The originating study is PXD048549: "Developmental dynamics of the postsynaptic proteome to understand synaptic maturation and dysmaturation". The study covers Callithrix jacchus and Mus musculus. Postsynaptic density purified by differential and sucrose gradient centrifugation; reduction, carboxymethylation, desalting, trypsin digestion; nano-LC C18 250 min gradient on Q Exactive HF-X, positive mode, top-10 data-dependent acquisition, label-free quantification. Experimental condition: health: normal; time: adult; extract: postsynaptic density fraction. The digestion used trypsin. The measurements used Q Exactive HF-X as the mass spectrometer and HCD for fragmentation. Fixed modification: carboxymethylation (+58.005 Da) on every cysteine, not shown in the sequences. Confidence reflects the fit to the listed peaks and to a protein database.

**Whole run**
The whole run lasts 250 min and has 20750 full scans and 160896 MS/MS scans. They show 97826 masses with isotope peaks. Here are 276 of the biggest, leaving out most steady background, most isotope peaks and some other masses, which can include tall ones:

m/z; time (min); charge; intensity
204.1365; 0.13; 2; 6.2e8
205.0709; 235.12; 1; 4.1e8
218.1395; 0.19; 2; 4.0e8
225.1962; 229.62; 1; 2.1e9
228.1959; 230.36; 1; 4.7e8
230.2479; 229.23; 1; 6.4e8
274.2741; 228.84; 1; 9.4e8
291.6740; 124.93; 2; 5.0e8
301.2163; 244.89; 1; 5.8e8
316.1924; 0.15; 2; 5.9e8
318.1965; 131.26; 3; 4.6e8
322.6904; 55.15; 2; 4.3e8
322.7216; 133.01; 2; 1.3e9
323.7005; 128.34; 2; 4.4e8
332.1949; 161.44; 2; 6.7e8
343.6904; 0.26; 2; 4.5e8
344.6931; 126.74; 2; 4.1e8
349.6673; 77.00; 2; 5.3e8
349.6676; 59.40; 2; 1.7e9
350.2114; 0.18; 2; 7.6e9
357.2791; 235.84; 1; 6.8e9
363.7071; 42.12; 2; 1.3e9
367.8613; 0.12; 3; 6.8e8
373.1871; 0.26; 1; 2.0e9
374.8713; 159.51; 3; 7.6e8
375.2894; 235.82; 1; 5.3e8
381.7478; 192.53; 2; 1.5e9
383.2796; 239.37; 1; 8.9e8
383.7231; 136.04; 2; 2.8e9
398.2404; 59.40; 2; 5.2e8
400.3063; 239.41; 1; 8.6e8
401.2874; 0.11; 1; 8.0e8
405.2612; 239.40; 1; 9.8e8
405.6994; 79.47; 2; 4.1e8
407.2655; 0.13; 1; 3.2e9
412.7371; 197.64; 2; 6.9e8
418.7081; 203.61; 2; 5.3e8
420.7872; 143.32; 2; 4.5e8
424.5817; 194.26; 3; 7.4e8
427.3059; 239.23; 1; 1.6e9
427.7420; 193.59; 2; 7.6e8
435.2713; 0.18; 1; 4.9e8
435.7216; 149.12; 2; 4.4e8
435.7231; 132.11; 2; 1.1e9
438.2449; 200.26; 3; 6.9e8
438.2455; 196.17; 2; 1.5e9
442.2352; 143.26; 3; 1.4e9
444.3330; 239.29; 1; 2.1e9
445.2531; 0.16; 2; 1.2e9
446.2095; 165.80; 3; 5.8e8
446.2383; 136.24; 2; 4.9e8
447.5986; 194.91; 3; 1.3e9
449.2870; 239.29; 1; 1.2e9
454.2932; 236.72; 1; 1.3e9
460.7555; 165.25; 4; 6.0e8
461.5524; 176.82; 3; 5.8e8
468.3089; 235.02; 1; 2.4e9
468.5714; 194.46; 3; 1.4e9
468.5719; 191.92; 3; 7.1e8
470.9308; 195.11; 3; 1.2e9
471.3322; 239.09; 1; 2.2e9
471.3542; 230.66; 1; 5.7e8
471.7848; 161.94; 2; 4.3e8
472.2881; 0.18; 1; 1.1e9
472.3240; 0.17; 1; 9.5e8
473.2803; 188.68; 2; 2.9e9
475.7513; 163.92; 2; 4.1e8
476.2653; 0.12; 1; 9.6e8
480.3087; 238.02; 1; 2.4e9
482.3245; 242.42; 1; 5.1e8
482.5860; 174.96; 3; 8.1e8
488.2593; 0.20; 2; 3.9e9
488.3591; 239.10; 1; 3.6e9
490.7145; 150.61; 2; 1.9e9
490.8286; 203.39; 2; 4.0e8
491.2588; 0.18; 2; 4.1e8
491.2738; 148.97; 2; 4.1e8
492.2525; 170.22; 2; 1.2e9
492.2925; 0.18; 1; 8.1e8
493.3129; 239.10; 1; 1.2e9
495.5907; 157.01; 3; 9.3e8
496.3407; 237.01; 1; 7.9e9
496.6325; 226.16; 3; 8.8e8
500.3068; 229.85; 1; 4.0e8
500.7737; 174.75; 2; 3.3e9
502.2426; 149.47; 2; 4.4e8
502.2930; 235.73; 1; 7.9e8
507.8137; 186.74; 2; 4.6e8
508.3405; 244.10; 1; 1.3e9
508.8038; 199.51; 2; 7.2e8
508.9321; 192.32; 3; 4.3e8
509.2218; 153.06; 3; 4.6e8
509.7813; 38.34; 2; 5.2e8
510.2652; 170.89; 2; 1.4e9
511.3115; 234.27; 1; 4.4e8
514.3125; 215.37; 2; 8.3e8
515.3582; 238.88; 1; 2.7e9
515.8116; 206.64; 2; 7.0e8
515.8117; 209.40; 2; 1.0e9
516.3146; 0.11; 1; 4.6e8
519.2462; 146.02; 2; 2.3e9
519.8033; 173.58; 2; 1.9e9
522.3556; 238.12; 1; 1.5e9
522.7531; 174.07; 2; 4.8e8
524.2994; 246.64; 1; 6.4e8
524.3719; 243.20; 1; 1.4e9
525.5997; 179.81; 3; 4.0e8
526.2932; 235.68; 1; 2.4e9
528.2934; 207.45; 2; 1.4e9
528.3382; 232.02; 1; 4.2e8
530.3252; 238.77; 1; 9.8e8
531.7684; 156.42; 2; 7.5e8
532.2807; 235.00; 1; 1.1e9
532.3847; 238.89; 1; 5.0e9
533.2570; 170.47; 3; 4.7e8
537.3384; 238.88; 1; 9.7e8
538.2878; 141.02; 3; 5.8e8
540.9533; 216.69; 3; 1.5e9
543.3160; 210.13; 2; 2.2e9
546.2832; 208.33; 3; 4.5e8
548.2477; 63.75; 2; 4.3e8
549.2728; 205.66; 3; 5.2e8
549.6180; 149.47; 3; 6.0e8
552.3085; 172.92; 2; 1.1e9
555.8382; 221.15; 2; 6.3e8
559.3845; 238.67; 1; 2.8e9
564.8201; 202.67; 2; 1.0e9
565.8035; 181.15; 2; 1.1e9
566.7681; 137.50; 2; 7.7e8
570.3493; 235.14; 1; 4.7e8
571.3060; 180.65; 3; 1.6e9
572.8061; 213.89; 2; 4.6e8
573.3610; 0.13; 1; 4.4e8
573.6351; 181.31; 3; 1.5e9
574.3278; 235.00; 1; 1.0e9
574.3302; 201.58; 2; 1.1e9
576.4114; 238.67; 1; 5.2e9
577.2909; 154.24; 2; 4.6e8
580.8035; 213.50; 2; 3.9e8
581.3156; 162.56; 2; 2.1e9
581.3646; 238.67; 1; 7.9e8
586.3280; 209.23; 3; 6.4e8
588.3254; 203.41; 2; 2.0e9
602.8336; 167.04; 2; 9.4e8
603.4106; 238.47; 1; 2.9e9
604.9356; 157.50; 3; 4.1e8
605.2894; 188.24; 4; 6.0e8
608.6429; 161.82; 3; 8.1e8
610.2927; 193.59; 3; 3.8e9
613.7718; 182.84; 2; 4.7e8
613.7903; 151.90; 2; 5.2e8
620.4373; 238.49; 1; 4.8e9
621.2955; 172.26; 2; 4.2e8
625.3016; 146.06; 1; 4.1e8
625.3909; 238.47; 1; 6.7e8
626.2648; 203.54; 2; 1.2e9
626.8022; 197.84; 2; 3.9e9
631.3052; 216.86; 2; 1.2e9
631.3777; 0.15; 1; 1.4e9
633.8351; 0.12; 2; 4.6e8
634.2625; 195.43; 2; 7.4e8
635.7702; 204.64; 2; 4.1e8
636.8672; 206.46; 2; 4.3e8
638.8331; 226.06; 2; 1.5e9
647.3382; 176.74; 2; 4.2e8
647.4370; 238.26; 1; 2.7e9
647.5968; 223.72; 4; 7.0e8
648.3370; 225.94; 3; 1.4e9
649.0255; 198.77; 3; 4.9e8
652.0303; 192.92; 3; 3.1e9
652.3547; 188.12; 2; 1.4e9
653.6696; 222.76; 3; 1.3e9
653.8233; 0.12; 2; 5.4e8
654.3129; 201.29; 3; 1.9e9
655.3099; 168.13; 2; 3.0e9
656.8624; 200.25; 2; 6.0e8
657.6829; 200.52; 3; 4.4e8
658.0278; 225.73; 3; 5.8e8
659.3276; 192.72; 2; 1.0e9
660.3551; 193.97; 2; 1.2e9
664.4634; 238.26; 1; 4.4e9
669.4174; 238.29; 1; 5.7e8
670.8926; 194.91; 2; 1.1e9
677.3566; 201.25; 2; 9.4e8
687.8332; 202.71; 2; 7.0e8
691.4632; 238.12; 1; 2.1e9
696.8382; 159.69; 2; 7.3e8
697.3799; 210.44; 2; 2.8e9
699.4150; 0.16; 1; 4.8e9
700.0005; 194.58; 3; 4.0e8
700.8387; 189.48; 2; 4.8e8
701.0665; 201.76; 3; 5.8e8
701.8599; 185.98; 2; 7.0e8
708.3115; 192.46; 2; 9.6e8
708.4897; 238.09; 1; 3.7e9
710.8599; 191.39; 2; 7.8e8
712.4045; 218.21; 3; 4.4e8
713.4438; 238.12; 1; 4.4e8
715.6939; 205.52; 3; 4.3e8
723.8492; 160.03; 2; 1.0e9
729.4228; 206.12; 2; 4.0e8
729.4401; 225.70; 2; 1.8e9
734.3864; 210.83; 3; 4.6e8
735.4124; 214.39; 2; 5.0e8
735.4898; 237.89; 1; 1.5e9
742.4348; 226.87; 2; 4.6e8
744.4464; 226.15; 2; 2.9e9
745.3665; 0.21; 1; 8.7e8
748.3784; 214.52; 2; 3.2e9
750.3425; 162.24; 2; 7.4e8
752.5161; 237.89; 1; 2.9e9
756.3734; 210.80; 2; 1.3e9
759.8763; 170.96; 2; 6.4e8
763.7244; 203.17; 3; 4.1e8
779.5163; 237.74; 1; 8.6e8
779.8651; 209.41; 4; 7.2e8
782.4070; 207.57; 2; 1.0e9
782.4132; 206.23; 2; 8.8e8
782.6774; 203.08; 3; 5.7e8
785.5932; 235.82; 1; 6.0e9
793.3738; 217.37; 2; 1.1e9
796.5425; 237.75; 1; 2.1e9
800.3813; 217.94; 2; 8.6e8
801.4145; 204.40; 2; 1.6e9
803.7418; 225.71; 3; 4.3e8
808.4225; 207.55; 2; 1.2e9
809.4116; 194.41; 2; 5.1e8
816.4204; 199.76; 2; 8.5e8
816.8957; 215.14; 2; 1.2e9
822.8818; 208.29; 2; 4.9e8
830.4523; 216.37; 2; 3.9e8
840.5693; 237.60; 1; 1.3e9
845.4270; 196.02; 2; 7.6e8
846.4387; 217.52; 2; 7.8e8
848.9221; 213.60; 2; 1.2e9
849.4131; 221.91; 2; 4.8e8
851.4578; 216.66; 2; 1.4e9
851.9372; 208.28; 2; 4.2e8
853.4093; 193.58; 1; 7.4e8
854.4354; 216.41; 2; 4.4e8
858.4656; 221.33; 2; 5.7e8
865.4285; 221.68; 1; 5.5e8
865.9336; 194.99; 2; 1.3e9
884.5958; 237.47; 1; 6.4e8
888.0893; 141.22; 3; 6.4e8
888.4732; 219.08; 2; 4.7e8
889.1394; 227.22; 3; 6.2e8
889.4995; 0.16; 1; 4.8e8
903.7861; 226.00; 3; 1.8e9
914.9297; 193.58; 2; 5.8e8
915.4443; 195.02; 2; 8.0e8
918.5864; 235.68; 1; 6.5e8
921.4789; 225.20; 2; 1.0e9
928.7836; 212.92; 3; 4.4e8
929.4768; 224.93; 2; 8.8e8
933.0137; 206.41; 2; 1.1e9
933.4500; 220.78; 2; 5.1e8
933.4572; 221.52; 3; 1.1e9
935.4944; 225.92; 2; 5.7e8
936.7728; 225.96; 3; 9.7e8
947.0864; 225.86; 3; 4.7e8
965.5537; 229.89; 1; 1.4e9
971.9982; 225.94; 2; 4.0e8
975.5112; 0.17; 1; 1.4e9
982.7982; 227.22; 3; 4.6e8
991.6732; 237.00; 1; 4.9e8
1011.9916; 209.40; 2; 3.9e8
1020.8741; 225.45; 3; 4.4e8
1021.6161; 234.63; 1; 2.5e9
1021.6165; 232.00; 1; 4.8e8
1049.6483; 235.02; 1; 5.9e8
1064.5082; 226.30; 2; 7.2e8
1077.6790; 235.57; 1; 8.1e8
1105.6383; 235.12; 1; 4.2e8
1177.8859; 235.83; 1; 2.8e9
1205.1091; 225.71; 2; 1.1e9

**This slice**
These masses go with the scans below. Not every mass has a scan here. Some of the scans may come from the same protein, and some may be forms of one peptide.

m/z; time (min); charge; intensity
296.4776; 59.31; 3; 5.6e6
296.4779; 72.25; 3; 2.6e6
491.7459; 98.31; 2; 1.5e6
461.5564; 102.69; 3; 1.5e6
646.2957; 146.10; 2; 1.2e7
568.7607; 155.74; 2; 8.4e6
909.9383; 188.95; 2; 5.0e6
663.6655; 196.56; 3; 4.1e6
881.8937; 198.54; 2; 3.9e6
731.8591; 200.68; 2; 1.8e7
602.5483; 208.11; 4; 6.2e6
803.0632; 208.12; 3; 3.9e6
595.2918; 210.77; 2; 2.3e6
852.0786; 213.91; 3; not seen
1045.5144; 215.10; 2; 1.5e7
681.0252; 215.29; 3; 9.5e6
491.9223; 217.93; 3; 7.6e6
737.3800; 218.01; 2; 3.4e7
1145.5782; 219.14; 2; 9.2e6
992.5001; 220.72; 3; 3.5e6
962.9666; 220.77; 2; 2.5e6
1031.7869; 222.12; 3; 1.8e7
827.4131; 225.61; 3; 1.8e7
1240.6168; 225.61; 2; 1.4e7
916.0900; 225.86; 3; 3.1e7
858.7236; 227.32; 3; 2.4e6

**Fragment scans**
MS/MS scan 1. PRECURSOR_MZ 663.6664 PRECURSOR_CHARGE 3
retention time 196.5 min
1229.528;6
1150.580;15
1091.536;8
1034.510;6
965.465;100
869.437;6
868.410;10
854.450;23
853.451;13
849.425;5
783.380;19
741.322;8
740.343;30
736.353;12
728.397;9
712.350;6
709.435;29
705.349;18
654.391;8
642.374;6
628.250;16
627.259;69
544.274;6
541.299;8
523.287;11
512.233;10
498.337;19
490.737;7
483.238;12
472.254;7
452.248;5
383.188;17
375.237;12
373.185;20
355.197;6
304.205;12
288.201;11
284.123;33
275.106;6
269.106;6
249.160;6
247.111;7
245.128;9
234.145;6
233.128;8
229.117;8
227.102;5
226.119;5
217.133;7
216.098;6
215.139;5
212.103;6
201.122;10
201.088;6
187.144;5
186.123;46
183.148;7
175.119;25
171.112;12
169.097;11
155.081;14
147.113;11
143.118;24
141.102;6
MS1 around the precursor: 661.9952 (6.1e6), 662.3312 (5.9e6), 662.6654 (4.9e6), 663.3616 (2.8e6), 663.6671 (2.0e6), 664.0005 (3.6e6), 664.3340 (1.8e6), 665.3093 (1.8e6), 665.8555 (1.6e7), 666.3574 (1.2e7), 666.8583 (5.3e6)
Proposed peptide: AVNTFVKDCEDPNPLIR
Confidence: 80%
Close rivals: something unlisted (20%)
Identified fragments: {"a2": 143.118, "b2": 171.112, "y1": 175.119, "y2": 288.201, "y4": 498.337, "y6": 709.435, "y10": 1229.528}

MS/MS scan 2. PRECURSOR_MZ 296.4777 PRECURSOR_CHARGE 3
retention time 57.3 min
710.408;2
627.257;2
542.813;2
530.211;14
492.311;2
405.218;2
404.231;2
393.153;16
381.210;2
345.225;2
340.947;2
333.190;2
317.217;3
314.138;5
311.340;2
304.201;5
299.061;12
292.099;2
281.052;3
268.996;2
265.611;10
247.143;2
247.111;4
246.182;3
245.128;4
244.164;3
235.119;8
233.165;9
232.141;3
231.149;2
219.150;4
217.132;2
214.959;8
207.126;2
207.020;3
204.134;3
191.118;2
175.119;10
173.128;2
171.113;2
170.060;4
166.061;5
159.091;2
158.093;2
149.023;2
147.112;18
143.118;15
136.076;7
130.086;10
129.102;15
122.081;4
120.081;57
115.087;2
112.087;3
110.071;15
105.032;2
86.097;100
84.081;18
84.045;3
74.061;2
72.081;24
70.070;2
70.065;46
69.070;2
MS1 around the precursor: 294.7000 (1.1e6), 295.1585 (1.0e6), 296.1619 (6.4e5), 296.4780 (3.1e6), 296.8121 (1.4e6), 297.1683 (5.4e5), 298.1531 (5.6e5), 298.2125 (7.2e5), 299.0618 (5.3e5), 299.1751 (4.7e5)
Proposed peptide: LFPHCGR
Confidence: 99%
Close rivals: none
Identified fragments: {"Imm-P": 70.065, "Imm-L/I": 86.097, "Imm-H": 110.071, "Imm-R-NH3": 112.087, "Imm-F": 120.081, "y1-NH3": 158.093, "y1": 175.119, "FP-CO internal": 217.132, "y2": 232.141, "a2": 233.165, "PH internal": 235.119, "FP internal": 245.128, "y4++": 265.611, "y5++": 314.138, "y3": 393.153, "y4": 530.211, "y5": 627.257}

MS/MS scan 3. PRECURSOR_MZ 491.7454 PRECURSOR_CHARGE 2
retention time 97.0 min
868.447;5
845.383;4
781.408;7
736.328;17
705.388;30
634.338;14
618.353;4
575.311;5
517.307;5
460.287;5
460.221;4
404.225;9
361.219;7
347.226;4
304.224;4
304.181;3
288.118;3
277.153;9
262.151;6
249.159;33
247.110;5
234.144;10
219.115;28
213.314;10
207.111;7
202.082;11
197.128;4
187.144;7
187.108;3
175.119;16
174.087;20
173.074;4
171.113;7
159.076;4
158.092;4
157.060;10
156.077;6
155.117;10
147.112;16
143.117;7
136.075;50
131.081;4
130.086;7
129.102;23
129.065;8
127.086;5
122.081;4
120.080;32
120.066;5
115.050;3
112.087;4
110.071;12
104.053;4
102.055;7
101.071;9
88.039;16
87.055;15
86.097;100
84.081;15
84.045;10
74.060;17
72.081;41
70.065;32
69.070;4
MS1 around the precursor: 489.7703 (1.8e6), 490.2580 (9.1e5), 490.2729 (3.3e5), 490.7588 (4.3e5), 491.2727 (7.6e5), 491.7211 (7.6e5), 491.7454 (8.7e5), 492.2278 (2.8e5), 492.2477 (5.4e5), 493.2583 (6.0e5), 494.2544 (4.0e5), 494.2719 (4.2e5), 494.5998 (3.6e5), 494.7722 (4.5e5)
Proposed peptide: NSFGTELSK
Confidence: 90%
Close rivals: none
Identified fragments: {"Imm-T": 74.060, "Imm-E-H2O": 84.045, "Imm-K-NH3": 84.081, "Imm-L/I": 86.097, "a1": 87.055, "Imm-E": 102.055, "Imm-F": 120.080, "y1-H2O": 129.102, "y1-NH3": 130.086, "y1": 147.112, "a2": 174.087, "b2": 202.082, "y2": 234.144, "GTE internal": 288.118, "y3": 347.226, "y6": 634.338, "y7": 781.408}

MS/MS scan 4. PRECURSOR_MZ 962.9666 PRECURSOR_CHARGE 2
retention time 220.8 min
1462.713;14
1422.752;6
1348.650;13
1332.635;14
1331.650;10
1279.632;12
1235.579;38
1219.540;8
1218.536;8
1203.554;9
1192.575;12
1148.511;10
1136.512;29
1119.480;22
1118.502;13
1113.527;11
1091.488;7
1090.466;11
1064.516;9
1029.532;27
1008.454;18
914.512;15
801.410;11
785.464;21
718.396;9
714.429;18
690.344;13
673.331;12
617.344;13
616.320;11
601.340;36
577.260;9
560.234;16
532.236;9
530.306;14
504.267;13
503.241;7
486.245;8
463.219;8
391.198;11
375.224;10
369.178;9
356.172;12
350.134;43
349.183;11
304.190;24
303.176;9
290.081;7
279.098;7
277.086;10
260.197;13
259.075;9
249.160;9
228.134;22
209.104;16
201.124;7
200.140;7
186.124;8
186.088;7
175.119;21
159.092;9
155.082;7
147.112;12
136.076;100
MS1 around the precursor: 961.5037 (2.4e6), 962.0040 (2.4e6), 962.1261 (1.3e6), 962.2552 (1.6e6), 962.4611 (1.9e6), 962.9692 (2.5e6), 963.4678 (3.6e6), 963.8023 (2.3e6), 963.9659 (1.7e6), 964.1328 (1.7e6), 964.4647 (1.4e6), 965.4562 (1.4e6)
Proposed peptide: ADYLNLVQCETLEDLK
Confidence: 99%
Close rivals: none
Identified fragments: {"Imm-Y": 136.076, "y1": 147.112, "LN-CO internal": 200.140, "LN internal": 228.134, "y2": 260.197, "DY internal": 279.098, "QC internal": 290.081, "b3": 350.134, "y3": 375.224, "YLN internal": 391.198, "b4": 463.219, "y4": 504.267, "b5-NH3": 560.234, "b5": 577.260, "y5": 617.344, "b6": 690.344, "y6": 718.396, "y8": 1008.454, "y9-H2O": 1118.502, "y9-NH3": 1119.480, "y9": 1136.512, "y10": 1235.579, "y11-NH3": 1331.650, "y11": 1348.650, "y12": 1462.713}

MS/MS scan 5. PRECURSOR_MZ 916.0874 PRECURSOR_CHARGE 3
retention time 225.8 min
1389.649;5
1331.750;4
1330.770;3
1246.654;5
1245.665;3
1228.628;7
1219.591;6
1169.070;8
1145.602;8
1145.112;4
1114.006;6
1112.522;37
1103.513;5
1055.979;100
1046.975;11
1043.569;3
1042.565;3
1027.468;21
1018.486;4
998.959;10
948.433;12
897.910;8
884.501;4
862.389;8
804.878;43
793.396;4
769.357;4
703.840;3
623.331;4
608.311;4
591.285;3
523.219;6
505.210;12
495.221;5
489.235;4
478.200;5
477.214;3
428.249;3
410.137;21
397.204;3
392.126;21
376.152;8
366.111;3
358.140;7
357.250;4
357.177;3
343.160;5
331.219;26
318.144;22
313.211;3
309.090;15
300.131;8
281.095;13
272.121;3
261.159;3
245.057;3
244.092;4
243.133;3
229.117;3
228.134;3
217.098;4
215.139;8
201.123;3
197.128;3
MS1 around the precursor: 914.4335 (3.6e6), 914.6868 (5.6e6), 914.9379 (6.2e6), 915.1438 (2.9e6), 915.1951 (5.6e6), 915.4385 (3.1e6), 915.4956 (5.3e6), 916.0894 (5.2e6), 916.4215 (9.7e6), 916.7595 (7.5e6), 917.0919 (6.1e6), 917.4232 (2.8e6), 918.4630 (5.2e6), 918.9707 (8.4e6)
Proposed peptide: FCTLLGGTTADAMCPILEFEADRR
Confidence: 99%
Close rivals: none
Identified fragments: {"TL-H2O internal": 197.128, "TL internal": 215.139, "LGG internal": 228.134, "LE internal": 243.133, "a2": 281.095, "b2": 309.090, "y2-H2O": 313.211, "y2": 331.219, "CTL-H2O internal": 358.140, "CTL internal": 376.152, "b3-H2O": 392.126, "y6++": 397.204, "b3": 410.137, "CTLL internal": 489.235, "b4-H2O": 505.210, "b4": 523.219, "y10++": 623.331, "y11++": 703.840, "y12++": 769.357, "y6": 793.396, "y13++": 804.878, "y14++": 862.389, "y15++": 897.910, "y16++": 948.433, "y17++": 998.959, "y8-NH3": 1018.486, "y18++": 1027.468, "y19-H2O++": 1046.975, "y19++": 1055.979, "y20-H2O++": 1103.513, "y20++": 1112.522, "y21++": 1169.070, "y22++": 1219.591, "y10-NH3": 1228.628, "y10": 1245.665, "y11-NH3": 1389.649}

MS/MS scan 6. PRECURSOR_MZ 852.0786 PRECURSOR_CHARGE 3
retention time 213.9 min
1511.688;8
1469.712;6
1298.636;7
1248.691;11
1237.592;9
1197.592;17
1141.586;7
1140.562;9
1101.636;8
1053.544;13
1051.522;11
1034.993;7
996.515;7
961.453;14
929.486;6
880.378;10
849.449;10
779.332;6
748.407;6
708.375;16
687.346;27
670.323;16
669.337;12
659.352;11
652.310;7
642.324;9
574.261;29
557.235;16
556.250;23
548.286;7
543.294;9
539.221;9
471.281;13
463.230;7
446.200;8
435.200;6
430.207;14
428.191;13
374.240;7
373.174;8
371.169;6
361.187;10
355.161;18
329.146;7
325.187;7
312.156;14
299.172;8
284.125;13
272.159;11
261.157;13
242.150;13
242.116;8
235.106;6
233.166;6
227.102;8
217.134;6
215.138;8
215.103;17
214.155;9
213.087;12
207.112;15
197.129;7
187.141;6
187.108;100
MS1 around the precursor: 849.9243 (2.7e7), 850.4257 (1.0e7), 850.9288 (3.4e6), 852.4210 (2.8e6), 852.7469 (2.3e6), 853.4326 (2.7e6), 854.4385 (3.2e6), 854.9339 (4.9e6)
Proposed peptide: DVSALFPDVVN(deam)CM(ox)QTDNLELKK
Confidence: 30%
Close rivals: DVSALFPDVVNCM(ox)QTDN(deam)LELKK (25%); something unlisted (45%)
Same sequence; the site is what is uncertain.
Identified fragments for the leading candidate: {"a2": 187.108, "b2": 215.103, "SAL internal": 272.159, "b3-H2O": 284.125, "PDV internal": 312.156, "b4-H2O": 355.161, "b4": 373.174, "y16++": 961.453, "y17++": 1034.993, "b11-H2O": 1140.562, "y12": 1511.688}

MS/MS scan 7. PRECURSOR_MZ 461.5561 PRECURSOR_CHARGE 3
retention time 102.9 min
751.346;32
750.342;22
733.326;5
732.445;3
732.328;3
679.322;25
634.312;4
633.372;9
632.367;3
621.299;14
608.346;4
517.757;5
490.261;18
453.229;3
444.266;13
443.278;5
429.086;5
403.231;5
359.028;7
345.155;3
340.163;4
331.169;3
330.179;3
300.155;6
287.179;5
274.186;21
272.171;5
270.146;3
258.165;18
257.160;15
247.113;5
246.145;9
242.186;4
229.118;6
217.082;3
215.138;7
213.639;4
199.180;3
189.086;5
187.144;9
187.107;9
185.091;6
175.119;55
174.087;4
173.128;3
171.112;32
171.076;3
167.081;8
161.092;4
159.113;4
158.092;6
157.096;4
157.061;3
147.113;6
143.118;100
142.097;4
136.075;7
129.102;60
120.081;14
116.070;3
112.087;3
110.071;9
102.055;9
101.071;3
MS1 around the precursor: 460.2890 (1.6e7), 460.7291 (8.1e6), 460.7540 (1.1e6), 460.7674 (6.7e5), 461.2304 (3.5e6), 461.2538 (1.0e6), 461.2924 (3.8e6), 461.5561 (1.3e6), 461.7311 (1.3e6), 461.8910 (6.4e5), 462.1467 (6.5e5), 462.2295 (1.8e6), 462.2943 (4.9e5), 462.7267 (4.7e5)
Proposed peptide: NSFGTELSKEDR
Confidence: 30%
Close rivals: KIYDGGDDDTKR (5%); something unlisted (65%)
The fragments do not clearly separate these candidates.
Identified fragments for the leading candidate: {"Imm-E": 102.055, "Imm-R-NH3": 112.087, "Imm-F": 120.081, "y1-NH3": 158.092, "a2": 174.087, "y1": 175.119, "y9++": 517.757, "y5": 634.312, "b7-NH3": 732.328}

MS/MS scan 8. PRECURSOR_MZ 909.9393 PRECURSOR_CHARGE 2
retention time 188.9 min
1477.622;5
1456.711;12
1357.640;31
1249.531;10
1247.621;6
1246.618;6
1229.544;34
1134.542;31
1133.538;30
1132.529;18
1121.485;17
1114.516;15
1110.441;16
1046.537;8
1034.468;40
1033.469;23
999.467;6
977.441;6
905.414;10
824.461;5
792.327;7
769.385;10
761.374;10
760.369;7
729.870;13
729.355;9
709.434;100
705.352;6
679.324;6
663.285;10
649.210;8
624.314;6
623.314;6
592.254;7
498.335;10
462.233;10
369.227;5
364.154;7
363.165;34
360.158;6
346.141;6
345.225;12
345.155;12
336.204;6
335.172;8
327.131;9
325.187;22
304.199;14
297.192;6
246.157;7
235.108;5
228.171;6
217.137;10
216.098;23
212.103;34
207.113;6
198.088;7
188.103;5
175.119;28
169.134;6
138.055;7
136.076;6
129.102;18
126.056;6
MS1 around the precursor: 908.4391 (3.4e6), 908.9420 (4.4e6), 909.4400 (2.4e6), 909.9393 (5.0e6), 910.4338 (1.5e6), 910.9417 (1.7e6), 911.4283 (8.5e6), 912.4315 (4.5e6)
Proposed peptide: NTFVKDCEDPNPLIR
Confidence: 99%
Close rivals: none
Identified fragments: {"y1": 175.119, "a2": 188.103, "b2-H2O": 198.088, "PN internal": 212.103, "b2": 216.098, "VK internal": 228.171, "NPL internal": 325.187, "DPN internal": 327.131, "a3": 335.172, "b3-H2O": 345.155, "b3-NH3": 346.141, "b3": 363.165, "b4": 462.233, "y4": 498.335, "y11++": 679.324, "b6": 705.352, "y6": 709.434, "y7": 824.461, "b9": 1110.441, "y9": 1114.516, "y10": 1229.544, "y11": 1357.640, "y12": 1456.711}

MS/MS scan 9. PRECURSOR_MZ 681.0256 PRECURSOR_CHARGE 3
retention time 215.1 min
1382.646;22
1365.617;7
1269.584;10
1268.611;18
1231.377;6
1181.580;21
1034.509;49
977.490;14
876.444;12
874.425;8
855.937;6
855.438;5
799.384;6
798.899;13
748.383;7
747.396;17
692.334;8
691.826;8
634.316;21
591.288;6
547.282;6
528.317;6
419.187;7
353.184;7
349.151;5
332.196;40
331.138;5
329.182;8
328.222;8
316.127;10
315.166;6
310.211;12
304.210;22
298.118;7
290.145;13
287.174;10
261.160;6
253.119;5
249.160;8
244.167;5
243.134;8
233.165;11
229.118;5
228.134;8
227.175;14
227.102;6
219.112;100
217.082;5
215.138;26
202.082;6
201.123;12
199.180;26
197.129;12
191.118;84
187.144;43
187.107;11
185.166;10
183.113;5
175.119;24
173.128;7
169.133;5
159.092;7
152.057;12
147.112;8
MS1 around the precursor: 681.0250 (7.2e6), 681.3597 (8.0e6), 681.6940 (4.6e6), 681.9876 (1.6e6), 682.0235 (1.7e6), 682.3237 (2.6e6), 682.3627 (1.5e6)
Proposed peptide: AFIITINSFGTELSKEDR
Confidence: 90%
Close rivals: AFIITLNSFGTELSKEDR (5%)
The sequence fits with Ile and with Leu.
Identified fragments for the leading candidate: {"LS-CO internal": 173.128, "y1": 175.119, "LS-H2O internal": 183.113, "IT-CO internal": 187.144, "a2": 191.118, "IT-H2O internal": 197.129, "II-CO internal": 199.180, "LS internal": 201.123, "NS internal": 202.082, "IT internal": 215.138, "b2": 219.112, "II internal": 227.175, "IN internal": 228.134, "FI-CO internal": 233.165, "EL internal": 243.134, "FI internal": 261.160, "y2": 290.145, "IIT-H2O internal": 310.211, "INS internal": 315.166, "IIT internal": 328.222, "TIN internal": 329.182, "NSF-H2O internal": 331.138, "b3": 332.196, "NSF internal": 349.151, "y3": 419.187, "b5-H2O": 528.317, "y4": 547.282, "y10++": 591.288, "y5": 634.316, "y12++": 691.826, "y12++ 13C": 692.334, "y6": 747.396, "y14++": 798.899, "y15++": 855.438, "y15++ 13C": 855.937, "y7": 876.444, "y8": 977.490, "y9": 1034.509, "y10": 1181.580, "y11": 1268.611, "y12-NH3": 1365.617, "y12": 1382.646}

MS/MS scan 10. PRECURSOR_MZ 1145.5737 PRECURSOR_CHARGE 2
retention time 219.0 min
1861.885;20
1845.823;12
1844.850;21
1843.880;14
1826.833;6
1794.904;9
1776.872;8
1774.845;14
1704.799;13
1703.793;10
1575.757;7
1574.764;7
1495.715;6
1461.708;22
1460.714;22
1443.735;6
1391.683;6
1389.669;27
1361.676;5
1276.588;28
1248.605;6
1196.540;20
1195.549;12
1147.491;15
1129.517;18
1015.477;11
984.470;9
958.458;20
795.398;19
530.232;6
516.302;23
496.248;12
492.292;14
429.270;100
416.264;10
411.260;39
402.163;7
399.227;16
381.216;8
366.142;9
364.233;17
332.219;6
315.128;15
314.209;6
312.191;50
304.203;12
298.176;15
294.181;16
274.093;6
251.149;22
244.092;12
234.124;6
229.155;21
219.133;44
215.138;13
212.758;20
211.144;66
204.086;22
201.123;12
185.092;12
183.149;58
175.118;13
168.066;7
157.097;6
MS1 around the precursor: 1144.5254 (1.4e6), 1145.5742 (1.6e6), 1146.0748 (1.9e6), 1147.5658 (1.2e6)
Proposed peptide: LHLQSTDYGNFLANEASPLTV
Confidence: 99%
Close rivals: none
Identified fragments: {"SP-CO internal": 157.097, "PL-CO internal": 183.149, "SP internal": 185.092, "y2-H2O": 201.123, "PL internal": 211.144, "LT internal": 215.138, "y2": 219.133, "NE internal": 244.092, "b2": 251.149, "PLT-H2O internal": 294.181, "SPL internal": 298.176, "PLT internal": 312.191, "y3-H2O": 314.209, "ANE internal": 315.128, "y3": 332.219, "b3": 364.233, "NEAS internal": 402.163, "y4-H2O": 411.260, "y4": 429.270, "b4": 492.292, "y5": 516.302, "b7": 795.398, "b8": 958.458, "b9": 1015.477, "b10": 1129.517, "a11": 1248.605, "b11": 1276.588, "a12": 1361.676, "b12": 1389.669, "b13": 1460.714, "b13 13C": 1461.708, "y14": 1495.715, "b14": 1574.764, "b14 13C": 1575.757, "b15": 1703.793, "b15 13C": 1704.799, "b16": 1774.845, "b17-H2O": 1843.880, "b17-NH3": 1844.850, "b17": 1861.885}

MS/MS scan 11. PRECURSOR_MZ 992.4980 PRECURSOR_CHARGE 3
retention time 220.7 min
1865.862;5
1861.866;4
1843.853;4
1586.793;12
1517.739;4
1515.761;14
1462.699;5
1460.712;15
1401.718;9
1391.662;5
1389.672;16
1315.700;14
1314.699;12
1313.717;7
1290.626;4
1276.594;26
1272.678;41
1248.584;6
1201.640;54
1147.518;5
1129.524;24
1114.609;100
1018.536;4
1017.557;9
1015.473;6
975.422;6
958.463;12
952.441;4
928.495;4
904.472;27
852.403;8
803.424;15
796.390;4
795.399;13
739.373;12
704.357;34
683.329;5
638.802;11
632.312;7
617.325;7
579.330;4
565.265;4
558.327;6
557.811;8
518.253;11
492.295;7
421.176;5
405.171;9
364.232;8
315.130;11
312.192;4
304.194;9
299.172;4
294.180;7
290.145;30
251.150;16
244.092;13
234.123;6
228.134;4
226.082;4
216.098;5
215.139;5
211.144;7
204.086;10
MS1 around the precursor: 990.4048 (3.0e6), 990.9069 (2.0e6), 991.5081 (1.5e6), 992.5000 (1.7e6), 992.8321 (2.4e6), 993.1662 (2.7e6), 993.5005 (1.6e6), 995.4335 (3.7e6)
Relative to scan 10, this peptide measures about 685.34 Da heavier. Shared peaks include that scan's b7, b8, b9, b10, b11, b12, b13 and b17. Shifted by that mass: scan 10's y2 to 904.472 (y8 here), y3 to 1017.557 (y9 here), y4 to 1114.609 (y10 here), y5 to 1201.640 (y11 here).
Proposed peptide: LHLQSTDYGNFLANEASPLTVSVIDDR
Confidence: 99%
Close rivals: none
Identified fragments: {"PL internal": 211.144, "LT internal": 215.139, "QS internal": 216.098, "NE-H2O internal": 226.082, "NE internal": 244.092, "b2": 251.150, "y2": 290.145, "PLT-H2O internal": 294.180, "LAN internal": 299.172, "PLT internal": 312.192, "ANE internal": 315.130, "b3": 364.232, "y3": 405.171, "b4": 492.295, "y4": 518.253, "y10++": 557.811, "b10++": 565.265, "y5": 617.325, "b11++": 638.802, "y6": 704.357, "b7": 795.399, "y7": 803.424, "b15++": 852.403, "y8": 904.472, "b8": 958.463, "b9": 1015.473, "y9": 1017.557, "y10": 1114.609, "b10": 1129.524, "y11": 1201.640, "y12": 1272.678, "b11": 1276.594, "b12": 1389.672, "y13": 1401.718, "b13": 1460.712, "y14": 1515.761, "y15": 1586.793, "b17-H2O": 1843.853, "b17": 1861.866}

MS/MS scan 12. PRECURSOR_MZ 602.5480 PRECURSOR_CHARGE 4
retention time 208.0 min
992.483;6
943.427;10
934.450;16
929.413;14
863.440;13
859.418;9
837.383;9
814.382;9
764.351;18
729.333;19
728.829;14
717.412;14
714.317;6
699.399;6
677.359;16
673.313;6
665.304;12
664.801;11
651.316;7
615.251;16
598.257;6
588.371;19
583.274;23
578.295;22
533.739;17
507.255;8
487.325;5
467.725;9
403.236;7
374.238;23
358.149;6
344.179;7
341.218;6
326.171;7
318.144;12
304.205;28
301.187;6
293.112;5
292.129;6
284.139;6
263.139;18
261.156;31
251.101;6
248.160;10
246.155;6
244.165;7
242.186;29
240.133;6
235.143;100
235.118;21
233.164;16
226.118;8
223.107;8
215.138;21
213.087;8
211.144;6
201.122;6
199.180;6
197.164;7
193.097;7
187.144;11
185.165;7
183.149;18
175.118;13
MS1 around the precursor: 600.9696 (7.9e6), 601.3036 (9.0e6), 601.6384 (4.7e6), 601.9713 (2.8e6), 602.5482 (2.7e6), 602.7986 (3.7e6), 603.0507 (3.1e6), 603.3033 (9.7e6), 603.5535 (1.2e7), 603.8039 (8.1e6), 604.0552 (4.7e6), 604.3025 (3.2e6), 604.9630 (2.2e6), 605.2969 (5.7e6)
Proposed peptide: CRAPEVSQHVYQAYETILKN
Confidence: 99%
Close rivals: none
Identified fragments: {"y4++": 244.165, "y2": 261.156, "PEV internal": 326.171, "ETI internal": 344.179, "y3": 374.238, "y4": 487.325, "b9++": 533.739, "b10++": 583.274, "y5": 588.371, "b5": 615.251, "b11++": 664.801, "b11++ 13C": 665.304, "y6-H2O": 699.399, "b6": 714.317, "y6": 717.412, "b12++": 728.829, "b12++ 13C": 729.333, "b13++": 764.351, "y7-NH3": 863.440, "b8": 929.413}
Likely also present: YVYGPLPHTFDKEWVAMQTK (4+, m/z 603.30): y2 248.160, b2 263.139, y4 507.255, y5 578.295, y6 677.359, y8 992.483

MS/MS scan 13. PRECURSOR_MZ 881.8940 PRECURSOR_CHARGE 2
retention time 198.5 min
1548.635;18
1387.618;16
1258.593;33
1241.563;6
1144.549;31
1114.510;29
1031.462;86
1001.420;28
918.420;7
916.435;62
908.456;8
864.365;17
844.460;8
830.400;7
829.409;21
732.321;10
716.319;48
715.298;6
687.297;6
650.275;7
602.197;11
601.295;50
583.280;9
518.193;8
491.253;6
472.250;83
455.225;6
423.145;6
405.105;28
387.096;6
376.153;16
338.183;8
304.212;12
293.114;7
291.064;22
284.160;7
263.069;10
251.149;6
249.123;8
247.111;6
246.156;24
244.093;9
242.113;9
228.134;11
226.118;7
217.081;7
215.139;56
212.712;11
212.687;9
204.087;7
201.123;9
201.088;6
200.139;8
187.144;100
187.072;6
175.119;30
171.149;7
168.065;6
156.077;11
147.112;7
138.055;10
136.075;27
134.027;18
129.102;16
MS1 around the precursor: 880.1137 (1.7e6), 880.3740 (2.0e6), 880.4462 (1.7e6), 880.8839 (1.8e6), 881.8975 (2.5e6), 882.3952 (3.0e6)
Proposed peptide: TLCENLDSLDEPEAR
Confidence: 99%
Close rivals: none
Identified fragments: {"y1": 175.119, "a2": 187.144, "NL-CO internal": 200.139, "EA internal": 201.088, "SL internal": 201.123, "b2": 215.139, "NL internal": 228.134, "EN internal": 244.093, "y2": 246.156, "CE-CO internal": 263.069, "CE internal": 291.064, "b3": 376.153, "CEN-H2O internal": 387.096, "CEN internal": 405.105, "y4-NH3": 455.225, "y4": 472.250, "LCEN internal": 518.193, "y5-H2O": 583.280, "y5": 601.295, "b6-NH3": 715.298, "y6": 716.319, "b6": 732.321, "y7": 829.409, "y8": 916.435, "y9": 1031.462, "y10": 1144.549, "y11-NH3": 1241.563, "y11": 1258.593, "y12": 1387.618, "y13": 1548.635}

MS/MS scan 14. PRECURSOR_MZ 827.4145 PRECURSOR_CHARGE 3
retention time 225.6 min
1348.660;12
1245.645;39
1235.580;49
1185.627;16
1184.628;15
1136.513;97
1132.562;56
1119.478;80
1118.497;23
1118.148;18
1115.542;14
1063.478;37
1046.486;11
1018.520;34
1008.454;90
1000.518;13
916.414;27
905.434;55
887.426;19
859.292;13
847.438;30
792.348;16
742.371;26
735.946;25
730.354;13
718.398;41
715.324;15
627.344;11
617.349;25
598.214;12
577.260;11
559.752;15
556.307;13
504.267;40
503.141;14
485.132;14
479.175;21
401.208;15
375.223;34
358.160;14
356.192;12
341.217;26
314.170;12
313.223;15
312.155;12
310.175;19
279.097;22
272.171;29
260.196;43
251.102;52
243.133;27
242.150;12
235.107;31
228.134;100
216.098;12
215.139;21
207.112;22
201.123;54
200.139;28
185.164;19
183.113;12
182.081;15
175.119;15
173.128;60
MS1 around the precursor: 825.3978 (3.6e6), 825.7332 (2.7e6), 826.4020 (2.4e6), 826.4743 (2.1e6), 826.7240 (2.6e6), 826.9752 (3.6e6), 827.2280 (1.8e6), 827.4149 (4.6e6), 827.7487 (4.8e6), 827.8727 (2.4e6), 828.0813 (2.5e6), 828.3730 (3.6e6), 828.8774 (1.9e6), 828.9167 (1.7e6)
Compared with scan 4, this peptide measures about 555.30 Da heavier. Recurring here: scan 4's y3, y4, y5, y6, y8, y9, y10 and y11. Moved by the same mass: scan 4's b3 to 905.434 (b9 here), b4 to 1018.520 (b10 here), b5 to 1132.562 (b11 here), b6 to 1245.645 (b12 here).
Proposed peptide: AGVLSQADYLNLVQCETLEDLK
Confidence: 99%
Close rivals: none
Identified fragments: {"LS-CO internal": 173.128, "LS-H2O internal": 183.113, "a3": 200.139, "LS internal": 201.123, "TL internal": 215.139, "SQ internal": 216.098, "b3": 228.134, "LE internal": 243.133, "DY-CO internal": 251.102, "y2": 260.196, "DY internal": 279.097, "a4": 313.223, "b4": 341.217, "LED internal": 358.160, "y3": 375.223, "y4": 504.267, "b6": 556.307, "y9-H2O++": 559.752, "y5": 617.349, "b7": 627.344, "y6": 718.398, "b8": 742.371, "y7": 847.438, "b9-H2O": 887.426, "b9": 905.434, "y8": 1008.454, "b10": 1018.520, "b11-NH3": 1115.542, "y9-H2O": 1118.497, "y9-NH3": 1119.478, "b11": 1132.562, "y9": 1136.513, "y10": 1235.580, "b12": 1245.645, "y11": 1348.660}

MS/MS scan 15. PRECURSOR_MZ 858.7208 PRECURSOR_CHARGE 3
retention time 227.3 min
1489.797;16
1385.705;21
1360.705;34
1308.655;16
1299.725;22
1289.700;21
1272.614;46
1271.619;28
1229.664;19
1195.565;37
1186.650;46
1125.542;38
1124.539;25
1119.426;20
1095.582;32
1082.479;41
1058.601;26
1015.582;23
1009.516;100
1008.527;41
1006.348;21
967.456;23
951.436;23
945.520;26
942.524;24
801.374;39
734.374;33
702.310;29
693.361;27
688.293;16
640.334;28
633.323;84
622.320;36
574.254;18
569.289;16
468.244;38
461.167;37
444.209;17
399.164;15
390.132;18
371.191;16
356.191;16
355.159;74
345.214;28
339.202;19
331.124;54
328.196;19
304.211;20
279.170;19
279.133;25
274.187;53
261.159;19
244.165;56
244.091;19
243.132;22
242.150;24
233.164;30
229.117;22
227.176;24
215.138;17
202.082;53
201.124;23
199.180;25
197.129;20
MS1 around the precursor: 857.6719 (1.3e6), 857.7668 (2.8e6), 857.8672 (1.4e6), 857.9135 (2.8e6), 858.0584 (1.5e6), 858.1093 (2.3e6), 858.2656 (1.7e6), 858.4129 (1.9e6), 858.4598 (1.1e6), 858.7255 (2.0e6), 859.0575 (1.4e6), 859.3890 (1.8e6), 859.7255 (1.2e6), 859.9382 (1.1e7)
Proposed peptide: NECTEWGQIFILDCLANYTPK
Confidence: 99%
Close rivals: none
Identified fragments: {"b2": 244.091, "y2": 244.165, "y3": 345.214, "y5": 622.320, "y6": 693.361, "y8": 967.456, "b8": 1006.348, "y9": 1082.479, "b9": 1119.426, "y10": 1195.565, "y11": 1308.655}

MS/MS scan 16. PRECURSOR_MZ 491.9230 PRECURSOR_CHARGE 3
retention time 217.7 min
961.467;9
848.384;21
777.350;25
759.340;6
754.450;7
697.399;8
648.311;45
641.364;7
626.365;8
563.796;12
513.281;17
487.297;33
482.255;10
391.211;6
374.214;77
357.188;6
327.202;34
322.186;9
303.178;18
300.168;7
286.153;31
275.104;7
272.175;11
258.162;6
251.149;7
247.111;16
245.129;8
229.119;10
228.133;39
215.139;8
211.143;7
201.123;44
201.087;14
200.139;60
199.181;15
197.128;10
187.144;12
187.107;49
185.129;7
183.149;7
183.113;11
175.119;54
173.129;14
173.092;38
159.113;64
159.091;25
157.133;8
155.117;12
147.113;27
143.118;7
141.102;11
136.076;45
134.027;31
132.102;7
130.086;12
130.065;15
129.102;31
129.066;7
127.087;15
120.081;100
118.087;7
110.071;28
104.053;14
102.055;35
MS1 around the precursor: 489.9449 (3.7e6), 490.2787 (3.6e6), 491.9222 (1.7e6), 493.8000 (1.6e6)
Proposed peptide: NIVWIAECIAQR
Confidence: 99%
Close rivals: none
Identified fragments: {"Imm-E": 102.055, "Imm-W": 159.091, "y1": 175.119, "a2": 200.139, "b2": 228.133, "y2-NH3": 286.153, "y2": 303.178, "b3": 327.202, "y3-NH3": 357.188, "y3": 374.214, "y4": 487.297, "b4": 513.281, "b5": 626.365, "y5": 648.311, "b6": 697.399, "y6-H2O": 759.340, "y6": 777.350, "y7": 848.384, "y8": 961.467}

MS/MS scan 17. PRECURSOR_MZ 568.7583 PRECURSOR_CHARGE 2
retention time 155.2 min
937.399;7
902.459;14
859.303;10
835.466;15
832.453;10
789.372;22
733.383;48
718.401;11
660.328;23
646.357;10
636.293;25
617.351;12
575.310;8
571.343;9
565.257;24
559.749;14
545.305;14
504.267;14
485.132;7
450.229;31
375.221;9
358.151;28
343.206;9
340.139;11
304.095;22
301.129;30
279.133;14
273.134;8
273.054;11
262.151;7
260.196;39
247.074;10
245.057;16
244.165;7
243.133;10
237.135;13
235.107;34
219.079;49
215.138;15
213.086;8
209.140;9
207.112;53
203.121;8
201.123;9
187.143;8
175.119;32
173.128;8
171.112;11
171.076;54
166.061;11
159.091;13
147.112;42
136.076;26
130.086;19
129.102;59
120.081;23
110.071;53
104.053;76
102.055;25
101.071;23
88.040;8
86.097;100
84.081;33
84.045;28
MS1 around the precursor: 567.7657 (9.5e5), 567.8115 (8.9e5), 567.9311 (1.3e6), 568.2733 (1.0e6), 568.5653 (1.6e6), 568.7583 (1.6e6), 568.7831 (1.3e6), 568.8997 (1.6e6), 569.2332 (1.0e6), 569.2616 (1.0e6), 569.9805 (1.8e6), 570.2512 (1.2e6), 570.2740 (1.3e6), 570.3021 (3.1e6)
Compared with scan 4, the neutral mass is about 788.42 Da lighter. The peaks in common include that scan's y1, y2, y3, y4, y5 and y6.
Proposed peptide: QCETLEDLK
Confidence: 95%
Close rivals: none
Identified fragments: {"Imm-E-H2O": 84.045, "Imm-K-NH3": 84.081, "Imm-L/I": 86.097, "Imm-D": 88.040, "a1": 101.071, "Imm-E": 102.055, "y1-H2O": 129.102, "y1-NH3": 130.086, "y1": 147.112, "y2": 260.196, "b2-NH3": 273.054, "y3": 375.221, "y4": 504.267, "precursor-H2O++": 559.749, "y5": 617.351, "y6": 718.401}

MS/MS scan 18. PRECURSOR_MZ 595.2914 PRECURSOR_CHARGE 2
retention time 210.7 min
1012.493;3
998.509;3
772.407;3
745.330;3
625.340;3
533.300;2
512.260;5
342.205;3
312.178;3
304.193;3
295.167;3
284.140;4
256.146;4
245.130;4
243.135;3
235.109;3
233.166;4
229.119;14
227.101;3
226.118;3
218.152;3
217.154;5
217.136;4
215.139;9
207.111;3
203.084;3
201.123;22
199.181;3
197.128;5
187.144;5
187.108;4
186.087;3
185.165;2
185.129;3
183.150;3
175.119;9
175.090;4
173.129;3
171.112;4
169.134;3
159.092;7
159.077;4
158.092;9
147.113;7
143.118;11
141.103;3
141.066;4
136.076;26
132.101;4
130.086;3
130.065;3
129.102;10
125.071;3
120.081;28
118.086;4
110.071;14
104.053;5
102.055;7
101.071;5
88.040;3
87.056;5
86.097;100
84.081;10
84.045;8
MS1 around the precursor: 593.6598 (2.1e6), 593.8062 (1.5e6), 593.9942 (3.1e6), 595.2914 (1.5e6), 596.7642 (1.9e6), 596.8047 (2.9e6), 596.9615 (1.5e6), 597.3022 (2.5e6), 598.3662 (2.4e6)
Proposed peptide: DLISDSNPMVV
Confidence: 50%
Close rivals: something unlisted (50%)
Identified fragments: {"Imm-L/I": 86.097, "Imm-N": 87.056, "a1": 88.040, "Imm-M": 104.053, "y1": 118.086, "a2": 201.123, "y2": 217.154, "b2": 229.119, "b3": 342.205, "b7": 745.330}

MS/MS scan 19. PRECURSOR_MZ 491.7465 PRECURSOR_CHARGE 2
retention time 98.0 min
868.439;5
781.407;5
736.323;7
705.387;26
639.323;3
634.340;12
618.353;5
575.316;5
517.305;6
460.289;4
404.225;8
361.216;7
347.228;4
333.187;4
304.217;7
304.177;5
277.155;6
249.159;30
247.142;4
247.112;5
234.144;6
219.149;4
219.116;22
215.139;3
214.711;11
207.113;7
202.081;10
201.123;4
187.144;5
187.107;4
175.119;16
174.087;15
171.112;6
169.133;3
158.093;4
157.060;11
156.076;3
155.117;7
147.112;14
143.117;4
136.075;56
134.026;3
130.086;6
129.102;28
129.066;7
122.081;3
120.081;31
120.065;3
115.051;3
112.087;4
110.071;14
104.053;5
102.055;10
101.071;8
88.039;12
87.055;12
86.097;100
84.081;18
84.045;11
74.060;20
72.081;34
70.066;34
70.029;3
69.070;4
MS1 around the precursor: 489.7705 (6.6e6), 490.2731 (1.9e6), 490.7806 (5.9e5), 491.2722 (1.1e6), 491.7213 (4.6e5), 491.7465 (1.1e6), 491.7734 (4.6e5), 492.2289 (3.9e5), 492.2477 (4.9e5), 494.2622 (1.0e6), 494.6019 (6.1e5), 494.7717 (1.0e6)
The same precursor as scan 3. Shared peaks include that scan's b2, y1, y2, y3, y6 and y7.
Proposed peptide: NSFGTELSK
Confidence: 90%
Close rivals: none
Identified fragments: {"Imm-T": 74.060, "Imm-E-H2O": 84.045, "Imm-K-NH3": 84.081, "Imm-L/I": 86.097, "a1": 87.055, "Imm-E": 102.055, "Imm-F": 120.081, "y1-H2O": 129.102, "y1-NH3": 130.086, "y1": 147.112, "a2": 174.087, "b2": 202.081, "y2": 234.144, "y3": 347.228, "y6": 634.340, "y7": 781.407, "y8": 868.439}

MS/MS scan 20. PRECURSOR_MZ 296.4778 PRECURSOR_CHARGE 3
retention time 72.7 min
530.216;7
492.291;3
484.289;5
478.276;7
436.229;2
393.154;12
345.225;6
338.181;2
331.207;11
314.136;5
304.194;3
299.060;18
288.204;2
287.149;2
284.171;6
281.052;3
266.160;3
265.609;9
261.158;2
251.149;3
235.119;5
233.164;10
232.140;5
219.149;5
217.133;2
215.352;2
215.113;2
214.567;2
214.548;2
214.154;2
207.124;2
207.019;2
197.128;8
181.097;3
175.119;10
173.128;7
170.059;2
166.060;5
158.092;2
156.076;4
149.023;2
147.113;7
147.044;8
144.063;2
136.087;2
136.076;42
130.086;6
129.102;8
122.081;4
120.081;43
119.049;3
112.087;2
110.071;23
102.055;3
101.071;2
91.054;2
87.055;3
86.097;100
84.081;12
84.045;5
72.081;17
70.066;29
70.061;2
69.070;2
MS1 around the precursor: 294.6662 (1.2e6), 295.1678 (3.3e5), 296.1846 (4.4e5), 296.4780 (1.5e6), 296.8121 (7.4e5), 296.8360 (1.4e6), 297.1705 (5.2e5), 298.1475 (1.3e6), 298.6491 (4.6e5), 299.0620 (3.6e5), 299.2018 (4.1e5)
The same precursor as scan 2, but 15 min later. Recurring here: that scan's y1, y2, y3, y4, y4++ and y5++.
Proposed peptide: LFPHCGR
Confidence: 99%
Close rivals: none
Identified fragments: {"Imm-P": 70.066, "Imm-L/I": 86.097, "Imm-H": 110.071, "Imm-R-NH3": 112.087, "Imm-F": 120.081, "y1-NH3": 158.092, "y1": 175.119, "PH-CO internal": 207.124, "y2-NH3": 215.113, "y2": 232.140, "a2": 233.164, "PH internal": 235.119, "b2": 261.158, "y4++": 265.609, "y5++": 314.136, "y3": 393.154, "y4": 530.216}

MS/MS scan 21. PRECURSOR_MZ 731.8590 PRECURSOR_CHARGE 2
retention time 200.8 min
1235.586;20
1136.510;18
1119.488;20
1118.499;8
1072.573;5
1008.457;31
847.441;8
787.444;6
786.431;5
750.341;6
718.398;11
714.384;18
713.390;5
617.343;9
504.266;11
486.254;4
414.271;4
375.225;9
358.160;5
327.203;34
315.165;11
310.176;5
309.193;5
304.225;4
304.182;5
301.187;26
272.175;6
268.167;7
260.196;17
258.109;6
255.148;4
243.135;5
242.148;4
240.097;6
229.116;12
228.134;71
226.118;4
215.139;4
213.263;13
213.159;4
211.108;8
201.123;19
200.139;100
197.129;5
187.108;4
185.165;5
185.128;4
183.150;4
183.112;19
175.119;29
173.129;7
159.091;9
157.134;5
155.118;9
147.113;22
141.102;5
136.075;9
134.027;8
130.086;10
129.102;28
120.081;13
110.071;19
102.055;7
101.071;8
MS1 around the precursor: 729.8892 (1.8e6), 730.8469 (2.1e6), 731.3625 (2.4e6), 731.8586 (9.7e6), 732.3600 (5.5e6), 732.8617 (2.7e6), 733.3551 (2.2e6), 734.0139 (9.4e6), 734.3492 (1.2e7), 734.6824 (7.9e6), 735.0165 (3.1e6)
Compared with scan 17, this peptide measures about 326.20 Da heavier. The peaks in common include that scan's y1, y2, y3, y4 and y6.
Proposed peptide: NLVQCETLEDLK
Confidence: 99%
Close rivals: none
Identified fragments: {"Imm-Q": 101.071, "Imm-E": 102.055, "y1-H2O": 129.102, "y1-NH3": 130.086, "y1": 147.113, "LV-CO internal": 185.165, "TL-H2O internal": 197.129, "a2": 200.139, "DL-CO internal": 201.123, "b2-NH3": 211.108, "LV internal": 213.159, "TL internal": 215.139, "b2": 228.134, "DL internal": 229.116, "LE internal": 243.135, "y2": 260.196, "b3-H2O": 309.193, "b3-NH3": 310.176, "b3": 327.203, "LED internal": 358.160, "y3": 375.225, "y4-H2O": 486.254, "y4": 504.266, "y6": 718.398, "y7": 847.441, "y8": 1008.457, "y9-H2O": 1118.499, "y9-NH3": 1119.488, "y9": 1136.510, "y10": 1235.586}

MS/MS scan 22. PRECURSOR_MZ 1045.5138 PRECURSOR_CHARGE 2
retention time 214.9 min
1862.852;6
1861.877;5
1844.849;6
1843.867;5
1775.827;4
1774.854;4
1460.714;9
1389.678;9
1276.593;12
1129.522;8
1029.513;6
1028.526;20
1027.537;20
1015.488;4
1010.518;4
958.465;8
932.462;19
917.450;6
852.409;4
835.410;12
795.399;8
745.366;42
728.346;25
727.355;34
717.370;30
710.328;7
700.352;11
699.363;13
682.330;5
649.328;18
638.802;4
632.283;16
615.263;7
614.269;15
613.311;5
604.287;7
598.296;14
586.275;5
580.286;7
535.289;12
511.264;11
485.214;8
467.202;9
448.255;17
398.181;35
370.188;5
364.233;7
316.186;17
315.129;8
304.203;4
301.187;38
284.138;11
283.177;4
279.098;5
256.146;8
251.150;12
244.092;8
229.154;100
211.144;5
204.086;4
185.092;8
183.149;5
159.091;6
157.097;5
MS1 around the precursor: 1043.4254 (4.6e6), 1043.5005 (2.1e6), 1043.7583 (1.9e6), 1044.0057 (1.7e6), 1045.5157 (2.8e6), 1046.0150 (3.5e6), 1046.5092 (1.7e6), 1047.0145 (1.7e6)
Compared with scan 10, the neutral mass is about 200.12 Da lighter. The peaks in common include that scan's b8, b9, b10, b11, b12, b13, b16 and b17. Shifted by that mass: scan 10's y4 to 229.154 (y2 here), y5 to 316.186 (y3 here).
Proposed peptide: LHLQSTDYGNFLANEASPL
Confidence: 99%
Close rivals: none
Identified fragments: {"y2-H2O": 211.144, "y2": 229.154, "b2": 251.150, "ANE internal": 315.129, "y3": 316.186, "b3": 364.233, "b11++": 638.802, "b7": 795.399, "b15++": 852.409, "b8": 958.465, "b9": 1015.488, "b10": 1129.522, "b11": 1276.593, "b12": 1389.678, "b13": 1460.714, "b16": 1774.854, "b17-H2O": 1843.867, "b17-NH3": 1844.849, "b17": 1861.877}

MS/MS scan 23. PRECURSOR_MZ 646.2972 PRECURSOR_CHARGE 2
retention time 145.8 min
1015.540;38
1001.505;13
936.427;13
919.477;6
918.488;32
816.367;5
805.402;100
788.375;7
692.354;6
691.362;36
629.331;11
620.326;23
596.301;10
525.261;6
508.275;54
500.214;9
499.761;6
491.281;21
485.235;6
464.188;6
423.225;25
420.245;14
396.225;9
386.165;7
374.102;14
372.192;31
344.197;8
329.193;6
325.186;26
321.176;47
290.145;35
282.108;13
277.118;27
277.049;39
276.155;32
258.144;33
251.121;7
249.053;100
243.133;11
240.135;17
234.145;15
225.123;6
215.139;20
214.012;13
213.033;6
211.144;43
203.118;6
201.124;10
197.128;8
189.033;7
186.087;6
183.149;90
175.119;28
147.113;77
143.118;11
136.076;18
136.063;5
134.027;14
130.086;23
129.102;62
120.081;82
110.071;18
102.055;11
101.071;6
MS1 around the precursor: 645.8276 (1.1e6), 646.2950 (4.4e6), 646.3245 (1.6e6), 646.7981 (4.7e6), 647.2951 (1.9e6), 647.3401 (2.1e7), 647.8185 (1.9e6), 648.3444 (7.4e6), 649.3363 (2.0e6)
Proposed peptide: DCPLNAEAVSSK
Confidence: 99%
Close rivals: none
Identified fragments: {"Imm-E": 102.055, "y1-H2O": 129.102, "y1-NH3": 130.086, "y1": 147.113, "PL-CO internal": 183.149, "NA internal": 186.087, "PL internal": 211.144, "y2": 234.145, "AVS-H2O internal": 240.135, "a2": 249.053, "AVS internal": 258.144, "b2": 277.049, "y3": 321.176, "PLN internal": 325.186, "b3": 374.102, "NAEA internal": 386.165, "PLNA internal": 396.225, "y4": 420.245, "y5": 491.281, "y10-NH3++": 499.761, "y10++": 508.275, "PLNAEA internal": 596.301, "y6": 620.326, "y7": 691.362, "y8-NH3": 788.375, "y8": 805.402, "y9": 918.488, "y10": 1015.540}

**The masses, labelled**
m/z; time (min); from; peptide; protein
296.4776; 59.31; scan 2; LFPHCGR; ATP6V0D1
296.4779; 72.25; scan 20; LFPHCGR; ATP6V0D1
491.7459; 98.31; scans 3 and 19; NSFGTELSK; ATP6V0D1 (or a close relative)
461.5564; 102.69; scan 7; NSFGTELSKEDR (only a guess); ATP6V0D1 (or a close relative), if the peptide is right
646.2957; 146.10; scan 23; DCPLNAEAVSSK; AP1B1
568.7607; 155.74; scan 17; QCETLEDLK; ATP6V0D1 (or a close relative)
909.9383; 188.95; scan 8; NTFVKDCEDPNPLIR; AP1B1
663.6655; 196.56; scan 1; AVNTFVKDCEDPNPLIR (uncertain); AP1B1, if the peptide is right
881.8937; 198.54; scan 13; TLCENLDSLDEPEAR; AP1B1
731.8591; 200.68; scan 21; NLVQCETLEDLK; ATP6V0D1 (or a close relative)
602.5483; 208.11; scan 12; CRAPEVSQHVYQAYETILKN; AP1B1
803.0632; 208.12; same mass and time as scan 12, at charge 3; CRAPEVSQHVYQAYETILKN; AP1B1
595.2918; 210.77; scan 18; DLISDSNPMVV (only a guess); AP1B1, if the peptide is right
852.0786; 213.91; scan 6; DVSALFPDVVN(deam)CM(ox)QTDNLELKK (only a guess); AP1B1, if the peptide is right
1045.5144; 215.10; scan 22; LHLQSTDYGNFLANEASPL; ATP6V0D1
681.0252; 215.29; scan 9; AFIITINSFGTELSKEDR; ATP6V0D1
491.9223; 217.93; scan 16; NIVWIAECIAQR; ATP6V0D1
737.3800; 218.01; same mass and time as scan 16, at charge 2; NIVWIAECIAQR; ATP6V0D1
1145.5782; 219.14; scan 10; LHLQSTDYGNFLANEASPLTV; ATP6V0D1
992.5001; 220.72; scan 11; LHLQSTDYGNFLANEASPLTVSVIDDR; ATP6V0D1
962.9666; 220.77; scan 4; ADYLNLVQCETLEDLK; ATP6V0D1
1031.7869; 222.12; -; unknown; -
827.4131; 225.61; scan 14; AGVLSQADYLNLVQCETLEDLK; ATP6V0D1
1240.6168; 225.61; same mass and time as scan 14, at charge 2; AGVLSQADYLNLVQCETLEDLK; ATP6V0D1
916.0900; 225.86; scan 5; FCTLLGGTTADAMCPILEFEADRR; ATP6V0D1
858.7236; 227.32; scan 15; NECTEWGQIFILDCLANYTPK; AP1B1

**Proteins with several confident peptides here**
- Scans 2, 3, 4, 5, 9, 10, 11, 14, 16, 17, 19, 20, 21 and 22: 12 peptides of V-type proton ATPase subunit (ATP6V0D1, F7HR82). These scans cover residues 25-73, 196-237, 240-246 and 328-339 of its 351 residues. 3 of the peptides could also come from a close relative. Scan 7 may belong here too.
- Scans 8, 12, 13, 15 and 23: 5 peptides of AP complex subunit beta (AP1B1, U3C4C5). These scans cover residues 89-103, 212-232, 431-445, 865-876 and 930-949 of its 949 residues. Scans 1, 6 and 18 may belong here too.